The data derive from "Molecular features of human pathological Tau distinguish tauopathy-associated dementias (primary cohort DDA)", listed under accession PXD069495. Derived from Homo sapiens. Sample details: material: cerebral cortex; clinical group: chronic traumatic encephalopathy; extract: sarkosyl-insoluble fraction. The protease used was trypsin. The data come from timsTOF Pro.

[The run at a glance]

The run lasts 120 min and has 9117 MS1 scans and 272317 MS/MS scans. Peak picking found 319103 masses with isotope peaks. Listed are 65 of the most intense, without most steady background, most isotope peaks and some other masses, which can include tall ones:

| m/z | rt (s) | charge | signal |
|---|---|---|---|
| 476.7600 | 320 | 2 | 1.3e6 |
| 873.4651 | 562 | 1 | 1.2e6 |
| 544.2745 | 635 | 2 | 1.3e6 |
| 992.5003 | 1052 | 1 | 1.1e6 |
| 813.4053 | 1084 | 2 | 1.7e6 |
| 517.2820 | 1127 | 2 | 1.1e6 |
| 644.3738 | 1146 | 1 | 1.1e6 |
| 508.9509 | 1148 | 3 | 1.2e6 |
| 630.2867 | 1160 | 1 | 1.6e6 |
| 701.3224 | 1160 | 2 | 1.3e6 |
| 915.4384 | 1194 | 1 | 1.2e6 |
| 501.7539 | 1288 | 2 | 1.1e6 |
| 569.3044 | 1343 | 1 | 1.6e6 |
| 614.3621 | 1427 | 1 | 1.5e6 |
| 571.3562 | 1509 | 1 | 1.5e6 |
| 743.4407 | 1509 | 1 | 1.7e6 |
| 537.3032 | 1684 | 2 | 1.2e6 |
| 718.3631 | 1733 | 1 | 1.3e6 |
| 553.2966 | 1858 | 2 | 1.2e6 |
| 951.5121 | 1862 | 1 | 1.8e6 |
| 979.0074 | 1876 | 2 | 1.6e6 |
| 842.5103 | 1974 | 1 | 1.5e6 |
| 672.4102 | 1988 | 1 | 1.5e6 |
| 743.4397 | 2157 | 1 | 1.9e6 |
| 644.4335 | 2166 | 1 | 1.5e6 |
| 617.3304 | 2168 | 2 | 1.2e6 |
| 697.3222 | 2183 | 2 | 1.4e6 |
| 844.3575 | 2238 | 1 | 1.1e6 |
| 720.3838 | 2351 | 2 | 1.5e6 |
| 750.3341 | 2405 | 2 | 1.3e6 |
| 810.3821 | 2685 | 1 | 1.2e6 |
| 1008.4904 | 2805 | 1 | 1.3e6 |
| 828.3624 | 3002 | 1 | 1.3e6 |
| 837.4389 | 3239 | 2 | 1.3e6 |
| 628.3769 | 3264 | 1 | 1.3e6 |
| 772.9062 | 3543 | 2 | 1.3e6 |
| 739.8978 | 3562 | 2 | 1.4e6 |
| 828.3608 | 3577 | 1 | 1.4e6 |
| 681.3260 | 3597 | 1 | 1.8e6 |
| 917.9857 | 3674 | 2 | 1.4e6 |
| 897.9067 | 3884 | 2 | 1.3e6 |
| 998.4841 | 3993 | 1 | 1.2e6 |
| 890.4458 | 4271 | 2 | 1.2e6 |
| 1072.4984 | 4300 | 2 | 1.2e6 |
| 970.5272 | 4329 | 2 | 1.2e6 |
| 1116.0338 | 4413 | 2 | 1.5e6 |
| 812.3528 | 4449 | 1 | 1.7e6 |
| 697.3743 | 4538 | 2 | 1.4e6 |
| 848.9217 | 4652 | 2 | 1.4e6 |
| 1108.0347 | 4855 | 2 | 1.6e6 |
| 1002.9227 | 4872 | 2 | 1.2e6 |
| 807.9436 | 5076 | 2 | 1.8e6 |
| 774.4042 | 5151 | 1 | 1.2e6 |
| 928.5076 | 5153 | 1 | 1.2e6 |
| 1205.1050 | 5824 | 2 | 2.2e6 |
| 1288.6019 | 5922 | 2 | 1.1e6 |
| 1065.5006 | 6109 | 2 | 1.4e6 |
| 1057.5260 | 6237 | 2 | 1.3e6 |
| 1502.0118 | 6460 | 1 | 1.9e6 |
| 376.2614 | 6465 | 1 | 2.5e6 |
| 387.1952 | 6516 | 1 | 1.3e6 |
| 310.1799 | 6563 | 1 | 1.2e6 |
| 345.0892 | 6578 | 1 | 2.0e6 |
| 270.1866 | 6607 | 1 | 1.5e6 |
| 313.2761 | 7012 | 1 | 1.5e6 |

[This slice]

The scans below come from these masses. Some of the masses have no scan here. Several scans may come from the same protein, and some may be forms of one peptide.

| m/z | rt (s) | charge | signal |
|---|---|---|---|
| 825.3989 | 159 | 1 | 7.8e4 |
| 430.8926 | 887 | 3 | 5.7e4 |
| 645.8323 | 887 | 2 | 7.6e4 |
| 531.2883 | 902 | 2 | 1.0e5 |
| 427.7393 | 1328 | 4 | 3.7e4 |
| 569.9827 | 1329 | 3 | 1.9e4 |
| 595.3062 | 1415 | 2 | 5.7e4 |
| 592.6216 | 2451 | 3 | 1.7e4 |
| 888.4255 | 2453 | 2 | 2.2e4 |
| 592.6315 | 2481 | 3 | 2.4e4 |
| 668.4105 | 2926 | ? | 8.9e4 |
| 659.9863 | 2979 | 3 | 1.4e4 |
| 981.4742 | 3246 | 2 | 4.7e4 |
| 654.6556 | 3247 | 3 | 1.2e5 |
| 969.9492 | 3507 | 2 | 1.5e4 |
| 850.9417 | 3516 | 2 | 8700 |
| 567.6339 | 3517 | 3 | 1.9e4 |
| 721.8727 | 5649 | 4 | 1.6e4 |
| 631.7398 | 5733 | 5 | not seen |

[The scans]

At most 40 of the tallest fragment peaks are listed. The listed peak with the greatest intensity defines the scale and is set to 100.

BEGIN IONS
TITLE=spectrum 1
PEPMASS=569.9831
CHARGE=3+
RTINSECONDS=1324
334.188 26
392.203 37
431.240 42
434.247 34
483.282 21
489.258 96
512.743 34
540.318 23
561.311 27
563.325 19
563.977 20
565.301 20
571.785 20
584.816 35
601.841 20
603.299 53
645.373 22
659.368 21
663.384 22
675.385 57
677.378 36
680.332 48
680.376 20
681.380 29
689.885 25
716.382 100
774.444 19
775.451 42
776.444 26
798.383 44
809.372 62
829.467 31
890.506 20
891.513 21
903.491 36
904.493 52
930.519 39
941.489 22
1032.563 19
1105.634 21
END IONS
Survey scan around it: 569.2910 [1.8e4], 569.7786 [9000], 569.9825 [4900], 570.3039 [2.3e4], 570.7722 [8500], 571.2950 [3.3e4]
Labelled peaks:
ion	m/z
int. PHV	334.188
y3	392.203
b8-H2O 2+	431.240
y4	489.258
b5	540.318
prec-H2O 3+	563.977
y10 2+	584.816
b11-NH3 2+	601.841
y5	603.299
b6-H2O	659.368
int. PIHTTI	663.384
b6	677.378
y12-NH3 2+	681.380
y12 2+	689.885
y6	716.382
y7	829.467
y8	930.519
b10	1105.634
Sequence: NSKPIHTTILNPHVH (prob. 99%)
Protein: Calcium/calmodulin-dependent protein kinase type II subunit beta (CAMK2B, Q13554) (or a close relative)

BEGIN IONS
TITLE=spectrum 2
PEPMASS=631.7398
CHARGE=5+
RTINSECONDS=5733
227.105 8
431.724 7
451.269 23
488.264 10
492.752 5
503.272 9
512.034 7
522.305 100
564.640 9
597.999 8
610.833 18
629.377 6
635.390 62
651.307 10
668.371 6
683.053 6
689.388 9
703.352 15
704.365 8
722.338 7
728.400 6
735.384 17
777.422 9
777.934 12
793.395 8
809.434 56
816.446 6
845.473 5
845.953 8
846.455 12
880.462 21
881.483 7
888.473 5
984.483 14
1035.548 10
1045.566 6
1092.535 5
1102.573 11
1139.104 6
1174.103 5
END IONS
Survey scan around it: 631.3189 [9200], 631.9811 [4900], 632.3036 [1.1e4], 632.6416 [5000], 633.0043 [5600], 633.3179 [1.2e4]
Labelled peaks:
ion	m/z
b8-H2O 2+	431.724
y3	451.269
b9-H2O 2+	488.264
y4	522.305
b11 2+	610.833
y5	635.390
b20 3+	735.384
b14 2+	777.422
y6	809.434
b15 2+	845.953
b15 2+ M+1	846.455
b8	880.462
b20 2+	1102.573
Sequence: N[+0.9840]SKPIHTTILNPHVHVIGEDAAC[+71.0371]IAYIR (prob. 55%); else NSKPIHTTILN[+0.9840]PHVHVIGEDAAC[+71.0371]IAYIR (prob. 30%); else none of these (prob. 15%)
The peaks do not settle the modification site.
Protein: Calcium/calmodulin-dependent protein kinase type II subunit beta (CAMK2B, Q13554) (or a close relative)

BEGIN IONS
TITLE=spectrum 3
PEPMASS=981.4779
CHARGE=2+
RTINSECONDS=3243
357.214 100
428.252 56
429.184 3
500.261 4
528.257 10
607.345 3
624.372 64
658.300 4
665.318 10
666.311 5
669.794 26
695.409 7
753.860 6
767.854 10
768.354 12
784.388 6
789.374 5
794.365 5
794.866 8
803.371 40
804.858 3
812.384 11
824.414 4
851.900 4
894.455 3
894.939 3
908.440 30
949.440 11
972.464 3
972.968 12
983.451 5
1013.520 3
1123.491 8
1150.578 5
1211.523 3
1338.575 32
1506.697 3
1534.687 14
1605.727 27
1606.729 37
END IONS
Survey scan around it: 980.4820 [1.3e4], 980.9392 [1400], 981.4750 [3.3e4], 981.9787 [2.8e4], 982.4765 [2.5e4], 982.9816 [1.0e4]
Labelled peaks:
ion	m/z
y3	357.214
y4	428.252
b3	429.184
a4	500.261
b4	528.257
y6-NH3	607.345
y6	624.372
b5	665.318
b11 2+	669.794
y7	695.409
b13 2+	767.854
b13 2+ M+1	768.354
a6	784.388
b6-H2O	794.365
b14-NH3 2+	794.866
b14 2+	803.371
b6	812.384
y15 2+	824.414
b15 2+	851.900
b16 2+	908.440
b7	949.440
prec-H2O 2+	972.464
prec-NH3 2+	972.968
y10	1013.520
b8	1123.491
y11	1150.578
b11	1338.575
b13	1534.687
b14	1605.727
b14 M+1	1606.729
Sequence: WQNVHFHC[+71.0371]SGAPVAPLQ (prob. 99%)
Protein: Calcium/calmodulin-dependent protein kinase type II subunit beta (CAMK2B, Q13554)

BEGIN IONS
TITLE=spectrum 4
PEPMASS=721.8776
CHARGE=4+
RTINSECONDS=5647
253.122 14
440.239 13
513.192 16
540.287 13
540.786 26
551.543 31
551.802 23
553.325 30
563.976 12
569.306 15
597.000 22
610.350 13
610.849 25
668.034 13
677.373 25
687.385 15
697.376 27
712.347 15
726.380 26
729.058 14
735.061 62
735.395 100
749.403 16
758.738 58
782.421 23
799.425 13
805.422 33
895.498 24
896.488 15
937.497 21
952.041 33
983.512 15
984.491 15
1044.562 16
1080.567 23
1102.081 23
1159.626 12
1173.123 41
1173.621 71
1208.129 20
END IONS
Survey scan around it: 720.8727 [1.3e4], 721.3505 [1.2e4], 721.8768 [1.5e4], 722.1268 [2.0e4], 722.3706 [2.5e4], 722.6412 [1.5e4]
Labelled peaks:
ion	m/z
y2	253.122
b8 2+	440.239
b10 2+	553.325
b15 3+	563.976
b16 3+	597.000
b11 2+	610.350
b6	677.373
b20 3+	735.061
b20 3+ M+1	735.395
b21 3+	758.738
b22 3+	782.421
b19 2+	1044.562
b20 2+	1102.081
b22 2+	1173.123
b22 2+ M+1	1173.621
Sequence: NSKPIHTTILNPHVHVIGEDAAC[+71.0371]IAY (prob. 90%)
Protein: Calcium/calmodulin-dependent protein kinase type II subunit beta (CAMK2B, Q13554) (or a close relative)

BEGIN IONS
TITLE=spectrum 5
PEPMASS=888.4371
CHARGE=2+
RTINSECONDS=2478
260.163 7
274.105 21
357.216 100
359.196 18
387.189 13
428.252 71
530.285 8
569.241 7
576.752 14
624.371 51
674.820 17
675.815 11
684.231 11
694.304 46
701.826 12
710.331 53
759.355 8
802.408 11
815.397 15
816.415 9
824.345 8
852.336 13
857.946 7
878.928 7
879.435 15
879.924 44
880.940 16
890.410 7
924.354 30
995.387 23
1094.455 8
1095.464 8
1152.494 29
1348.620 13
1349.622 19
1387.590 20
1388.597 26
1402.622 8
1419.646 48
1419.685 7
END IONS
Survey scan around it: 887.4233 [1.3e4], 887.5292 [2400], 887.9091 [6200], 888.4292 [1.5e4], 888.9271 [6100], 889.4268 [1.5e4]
Compared with scan 3, the neutral mass is about 186.08 Da lighter. Recurring here: scan 3's y3, y4 and y6. Moved by the same mass, divided by the ion's charge: that scan's b11 to 1152.494 (b10 here), b11 2+ to 576.752 (b10 2+ here), b13 to 1348.620 (b12 here), b13 2+ to 674.820 (b12 2+ here), b14 to 1419.646 (b13 here).
Labelled peaks:
ion	m/z
y2	260.163
y3	357.216
y4	428.252
b10 2+	576.752
y6	624.371
b12 2+	674.820
b13-NH3 2+	701.826
b13 2+	710.331
b15 2+	815.397
prec-H2O 2+	879.435
prec-NH3 2+	879.924
b10	1152.494
b12	1348.620
b12 M+1	1349.622
b13-NH3	1402.622
b13	1419.646
Sequence: QNVHFHC[+71.0371]SGAPVAPLQ (prob. 85%); else none of these (prob. 15%)
Protein: Calcium/calmodulin-dependent protein kinase type II subunit beta (CAMK2B, Q13554)

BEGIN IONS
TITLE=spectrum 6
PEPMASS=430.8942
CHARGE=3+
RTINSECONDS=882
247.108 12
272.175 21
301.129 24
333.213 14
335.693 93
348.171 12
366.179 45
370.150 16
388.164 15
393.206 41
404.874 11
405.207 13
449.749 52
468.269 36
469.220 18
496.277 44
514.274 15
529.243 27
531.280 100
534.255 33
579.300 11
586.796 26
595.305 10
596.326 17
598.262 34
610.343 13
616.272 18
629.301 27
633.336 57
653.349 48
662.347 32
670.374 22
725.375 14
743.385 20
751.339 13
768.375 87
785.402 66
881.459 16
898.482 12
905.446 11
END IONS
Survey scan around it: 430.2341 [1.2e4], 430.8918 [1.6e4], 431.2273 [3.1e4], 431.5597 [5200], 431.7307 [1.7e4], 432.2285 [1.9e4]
Labelled peaks:
ion	m/z
y2	272.175
y6 2+	335.693
y7 2+	393.206
y8 2+	449.749
y4-NH3	468.269
y9 2+	531.280
y10-NH3 2+	586.796
y10 2+	595.305
y5-NH3	596.326
y6-NH3	653.349
y6	670.374
y7-NH3	768.375
y7	785.402
y8-NH3	881.459
y8	898.482
Sequence: TQYIDGQGRPR (prob. 99%)
Protein: Calcium/calmodulin-dependent protein kinase type II subunit beta (CAMK2B, Q13554) (or a close relative)

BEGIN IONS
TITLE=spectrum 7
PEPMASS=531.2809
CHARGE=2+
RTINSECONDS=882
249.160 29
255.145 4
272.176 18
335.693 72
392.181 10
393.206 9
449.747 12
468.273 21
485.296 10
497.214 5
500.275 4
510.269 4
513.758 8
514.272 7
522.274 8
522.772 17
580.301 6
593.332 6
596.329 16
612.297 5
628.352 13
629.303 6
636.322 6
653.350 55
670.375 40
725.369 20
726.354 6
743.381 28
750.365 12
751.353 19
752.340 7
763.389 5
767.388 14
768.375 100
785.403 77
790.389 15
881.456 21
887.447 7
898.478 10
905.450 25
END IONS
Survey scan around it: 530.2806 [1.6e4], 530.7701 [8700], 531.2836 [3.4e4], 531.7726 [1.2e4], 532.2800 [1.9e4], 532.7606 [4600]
Compared with scan 6, the neutral mass is about 229.11 Da lighter. Recurring here: that scan's y2, y6, y6 2+, y7, y7 2+, y8 and y8 2+.
Labelled peaks:
ion	m/z
a2	249.160
y2-NH3	255.145
y2	272.176
y6 2+	335.693
b3	392.181
y7 2+	393.206
y8 2+	449.747
y4-NH3	468.273
y4	485.296
prec-H2O 2+	522.274
prec-NH3 2+	522.772
y5-NH3	596.329
y6-NH3	653.350
y6	670.375
y7-H2O	767.388
y7-NH3	768.375
y7	785.403
b7	790.389
y8-NH3	881.456
b8	887.447
y8	898.478
Sequence: YIDGQGRPR (prob. 99%)
Protein: Calcium/calmodulin-dependent protein kinase type II subunit beta (CAMK2B, Q13554) (or a close relative)

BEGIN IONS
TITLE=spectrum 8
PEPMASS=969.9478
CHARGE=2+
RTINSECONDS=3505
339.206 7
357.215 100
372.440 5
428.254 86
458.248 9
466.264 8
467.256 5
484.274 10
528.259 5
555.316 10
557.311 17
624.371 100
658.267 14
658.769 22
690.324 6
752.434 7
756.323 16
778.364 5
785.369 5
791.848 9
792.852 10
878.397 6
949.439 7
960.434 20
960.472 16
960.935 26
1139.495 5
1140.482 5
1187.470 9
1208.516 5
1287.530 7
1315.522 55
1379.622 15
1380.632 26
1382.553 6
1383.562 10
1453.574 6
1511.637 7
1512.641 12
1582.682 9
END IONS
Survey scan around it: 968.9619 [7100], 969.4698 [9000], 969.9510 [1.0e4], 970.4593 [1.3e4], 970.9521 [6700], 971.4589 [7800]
Labelled peaks:
ion	m/z
y3-H2O	339.206
y3	357.215
y4	428.254
b4	528.259
y6	624.371
b11 2+	658.267
b11 2+ M+1	658.769
y8	752.434
b13 2+	756.323
b14 2+	791.848
b7	949.439
prec-H2O 2+	960.935
b9	1187.470
a11	1287.530
b11	1315.522
b13	1511.637
b13 M+1	1512.641
b14	1582.682
Sequence: WQNVHFHC[+47.9847]SGAPVAPLQ (prob. 40%); else none of these (prob. 60%)
Protein: Calcium/calmodulin-dependent protein kinase type II subunit beta (CAMK2B, Q13554), if the peptide is right

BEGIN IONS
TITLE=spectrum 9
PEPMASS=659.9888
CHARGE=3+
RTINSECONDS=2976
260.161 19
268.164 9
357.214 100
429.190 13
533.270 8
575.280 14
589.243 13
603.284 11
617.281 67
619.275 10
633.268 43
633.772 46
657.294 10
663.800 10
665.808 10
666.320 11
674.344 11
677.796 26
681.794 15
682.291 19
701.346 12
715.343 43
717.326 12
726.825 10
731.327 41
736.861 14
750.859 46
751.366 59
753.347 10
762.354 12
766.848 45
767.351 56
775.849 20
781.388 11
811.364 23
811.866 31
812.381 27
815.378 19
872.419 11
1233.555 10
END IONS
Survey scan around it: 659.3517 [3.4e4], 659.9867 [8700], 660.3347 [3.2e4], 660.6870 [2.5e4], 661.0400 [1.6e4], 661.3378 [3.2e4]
Labelled peaks:
ion	m/z
y2	260.161
int. APV	268.164
y3	357.214
b3	429.190
y11-NH3 2+	575.280
b10-H2O 2+	633.268
b10-H2O 2+ M+1	633.772
b11 2+	677.796
b12-H2O 2+	717.326
b13-H2O 2+	766.848
b13-NH3 2+	767.351
b13 2+	775.849
b14 2+	811.364
b14 2+ M+1	811.866
b6	812.381
Sequence: WQNVHFH[+15.9949]C[+71.0371]SGAPVAPLQ (prob. 25%); else WQNVHFHC[+71.0371]SGAP[+15.9949]VAPLQ (prob. 5%); else none of these (prob. 70%)
The peaks do not settle the modification site.
Protein: Calcium/calmodulin-dependent protein kinase type II subunit beta (CAMK2B, Q13554), if the peptide is right

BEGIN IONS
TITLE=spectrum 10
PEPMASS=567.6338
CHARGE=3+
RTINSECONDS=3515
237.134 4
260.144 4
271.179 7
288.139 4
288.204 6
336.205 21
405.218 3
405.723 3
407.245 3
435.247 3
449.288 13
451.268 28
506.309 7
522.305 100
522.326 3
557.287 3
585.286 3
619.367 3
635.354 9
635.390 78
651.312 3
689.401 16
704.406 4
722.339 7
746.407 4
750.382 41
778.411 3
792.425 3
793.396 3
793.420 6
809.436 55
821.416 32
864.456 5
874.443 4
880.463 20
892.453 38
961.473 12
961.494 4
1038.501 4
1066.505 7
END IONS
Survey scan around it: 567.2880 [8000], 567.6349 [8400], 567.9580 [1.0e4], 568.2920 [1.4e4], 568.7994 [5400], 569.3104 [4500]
Labelled peaks:
ion	m/z
b2	237.134
int. C[+71.0371]I-CO	260.144
y2-NH3	271.179
int. C[+71.0371]I	288.139
y2	288.204
b3	336.205
y6 2+	405.218
b4	449.288
y3	451.268
b5	506.309
y4	522.305
b6	635.354
y5	635.390
b7	750.382
a8	793.420
y6	809.436
b8	821.416
a9	864.456
b9-H2O	874.443
y7	880.463
b9	892.453
a10	1038.501
b10	1066.505
Sequence: VHVIGEDAAC[+71.0371]IAYIR (prob. 99%)
Protein: Calcium/calmodulin-dependent protein kinase type II subunit beta (CAMK2B, Q13554) (or a close relative)

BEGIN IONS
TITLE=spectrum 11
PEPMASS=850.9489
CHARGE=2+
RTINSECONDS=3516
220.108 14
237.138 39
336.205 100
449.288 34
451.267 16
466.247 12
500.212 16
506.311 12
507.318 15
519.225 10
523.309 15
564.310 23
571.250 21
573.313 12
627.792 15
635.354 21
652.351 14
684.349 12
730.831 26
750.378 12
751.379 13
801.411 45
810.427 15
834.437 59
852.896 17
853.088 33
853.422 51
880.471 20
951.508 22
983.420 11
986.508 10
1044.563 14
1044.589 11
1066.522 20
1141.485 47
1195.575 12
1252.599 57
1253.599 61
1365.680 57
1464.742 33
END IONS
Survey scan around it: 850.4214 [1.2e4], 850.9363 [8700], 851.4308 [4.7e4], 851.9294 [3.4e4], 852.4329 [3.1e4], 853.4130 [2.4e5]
The same neutral mass as scan 10, in a different charge state and at about the same time. Recurring here: scan 10's b2, b3, b4, b5, b6, b7, y3 and y7.
Labelled peaks:
ion	m/z
b2	237.138
b3	336.205
b4	449.288
y3	451.267
b5	506.311
b6	635.354
b7	750.378
y14 2+	801.411
y7	880.471
y8	951.508
y9	1066.522
y10	1195.575
y11	1252.599
y11 M+1	1253.599
y12	1365.680
y13	1464.742
Sequence: VHVIGEDAAC[+71.0371]IAYIR (prob. 99%)
Protein: Calcium/calmodulin-dependent protein kinase type II subunit beta (CAMK2B, Q13554) (or a close relative)

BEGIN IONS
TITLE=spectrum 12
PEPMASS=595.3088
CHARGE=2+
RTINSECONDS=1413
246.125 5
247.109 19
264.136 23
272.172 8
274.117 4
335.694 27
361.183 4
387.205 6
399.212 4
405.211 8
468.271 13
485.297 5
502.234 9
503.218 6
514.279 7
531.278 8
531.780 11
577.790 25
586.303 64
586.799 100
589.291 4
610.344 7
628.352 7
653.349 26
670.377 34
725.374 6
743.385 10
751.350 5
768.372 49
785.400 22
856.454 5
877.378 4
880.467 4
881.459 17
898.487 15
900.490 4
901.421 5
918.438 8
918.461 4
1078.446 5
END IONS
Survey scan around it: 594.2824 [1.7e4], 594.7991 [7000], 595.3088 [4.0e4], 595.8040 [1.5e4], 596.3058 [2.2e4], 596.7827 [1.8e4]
Relative to scan 6, the neutral mass is about 101.06 Da lighter. Recurring here: that scan's y2, y6, y6 2+, y7, y8 and y9 2+.
Labelled peaks:
ion	m/z
a2	264.136
y2	272.172
b2-H2O	274.117
y6 2+	335.694
b3-H2O	387.205
int. GQGR	399.212
b3	405.211
y4-NH3	468.271
y4	485.297
b4-H2O	502.234
b4-NH3	503.218
y9 2+	531.278
prec-H2O 2+	586.303
prec-NH3 2+	586.799
y6-NH3	653.349
y6	670.377
y7-NH3	768.372
y7	785.400
y8-H2O	880.467
y8-NH3	881.459
y8	898.487
b8-NH3	901.421
b8	918.438
Sequence: QYIDGQGRPR (prob. 99%)
Protein: Calcium/calmodulin-dependent protein kinase type II subunit beta (CAMK2B, Q13554) (or a close relative)

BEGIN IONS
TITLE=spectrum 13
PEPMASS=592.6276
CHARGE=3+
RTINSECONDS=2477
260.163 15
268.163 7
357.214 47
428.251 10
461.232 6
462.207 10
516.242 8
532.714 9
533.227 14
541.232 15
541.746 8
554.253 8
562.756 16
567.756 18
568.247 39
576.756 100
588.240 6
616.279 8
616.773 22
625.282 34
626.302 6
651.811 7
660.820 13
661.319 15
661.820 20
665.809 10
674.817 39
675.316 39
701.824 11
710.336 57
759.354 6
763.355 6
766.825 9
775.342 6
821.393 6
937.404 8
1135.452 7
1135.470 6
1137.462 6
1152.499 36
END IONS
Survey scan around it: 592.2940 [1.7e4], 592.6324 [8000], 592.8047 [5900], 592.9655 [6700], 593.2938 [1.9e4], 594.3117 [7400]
The same neutral mass as scan 5, at another charge and at about the same time. The peaks in common include that scan's b10, b10 2+, b12 2+, b13 2+, y2, y3 and y4.
Labelled peaks:
ion	m/z
y2	260.163
y3	357.214
y4	428.251
b4-H2O	461.232
b4-NH3	462.207
b9-NH3 2+	532.714
b9 2+	541.232
b10-H2O 2+	567.756
b10-NH3 2+	568.247
b10 2+	576.756
b11-H2O 2+	616.279
b11-NH3 2+	616.773
b11 2+	625.282
b5	626.302
b12-H2O 2+	665.809
b12 2+	674.817
b12 2+ M+1	675.316
b13-NH3 2+	701.824
b13 2+	710.336
b6	763.355
b7	937.404
b10-NH3	1135.470
b10	1152.499
Sequence: QNVHFHC[+71.0371]SGAPVAPLQ (prob. 99%)
Protein: Calcium/calmodulin-dependent protein kinase type II subunit beta (CAMK2B, Q13554)

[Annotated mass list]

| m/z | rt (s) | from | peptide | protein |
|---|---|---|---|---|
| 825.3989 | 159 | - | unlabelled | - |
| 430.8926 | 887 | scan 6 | TQYIDGQGRPR | CAMK2B (or a close relative) |
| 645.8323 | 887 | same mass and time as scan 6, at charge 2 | TQYIDGQGRPR | CAMK2B (or a close relative) |
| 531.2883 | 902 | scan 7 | YIDGQGRPR | CAMK2B (or a close relative) |
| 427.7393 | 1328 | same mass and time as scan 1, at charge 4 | NSKPIHTTILNPHVH | CAMK2B (or a close relative) |
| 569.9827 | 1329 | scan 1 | NSKPIHTTILNPHVH | CAMK2B (or a close relative) |
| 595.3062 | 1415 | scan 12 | QYIDGQGRPR | CAMK2B (or a close relative) |
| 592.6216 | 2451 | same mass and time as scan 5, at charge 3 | QNVHFHC[+71.0371]SGAPVAPLQ | CAMK2B |
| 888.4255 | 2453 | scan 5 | QNVHFHC[+71.0371]SGAPVAPLQ | CAMK2B |
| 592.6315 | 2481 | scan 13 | QNVHFHC[+71.0371]SGAPVAPLQ | CAMK2B |
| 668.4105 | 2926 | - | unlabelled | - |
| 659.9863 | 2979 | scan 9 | WQNVHFH[+15.9949]C[+71.0371]SGAPVAPLQ (only a guess) | CAMK2B, if the peptide is right |
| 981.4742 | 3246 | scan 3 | WQNVHFHC[+71.0371]SGAPVAPLQ | CAMK2B |
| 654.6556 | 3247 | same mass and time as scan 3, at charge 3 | WQNVHFHC[+71.0371]SGAPVAPLQ | CAMK2B |
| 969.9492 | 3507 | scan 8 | WQNVHFHC[+47.9847]SGAPVAPLQ (only a guess) | CAMK2B, if the peptide is right |
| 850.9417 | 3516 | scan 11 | VHVIGEDAAC[+71.0371]IAYIR | CAMK2B (or a close relative) |
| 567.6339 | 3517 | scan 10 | VHVIGEDAAC[+71.0371]IAYIR | CAMK2B (or a close relative) |
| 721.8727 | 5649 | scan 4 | NSKPIHTTILNPHVHVIGEDAAC[+71.0371]IAY | CAMK2B (or a close relative) |
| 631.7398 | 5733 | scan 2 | N[+0.9840]SKPIHTTILNPHVHVIGEDAAC[+71.0371]IAYIR (site uncertain) | CAMK2B (or a close relative) |

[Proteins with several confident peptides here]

- Scans 1, 2, 3, 4, 5, 6, 7, 10, 11, 12 and 13: 9 peptides of Calcium/calmodulin-dependent protein kinase type II subunit beta (CAMK2B, Q13554). These scans cover residues 594-621, 623-633 and 650-666 of its 666 residues. 7 of the peptides could also come from a close relative. Scans 8 and 9 may belong here too.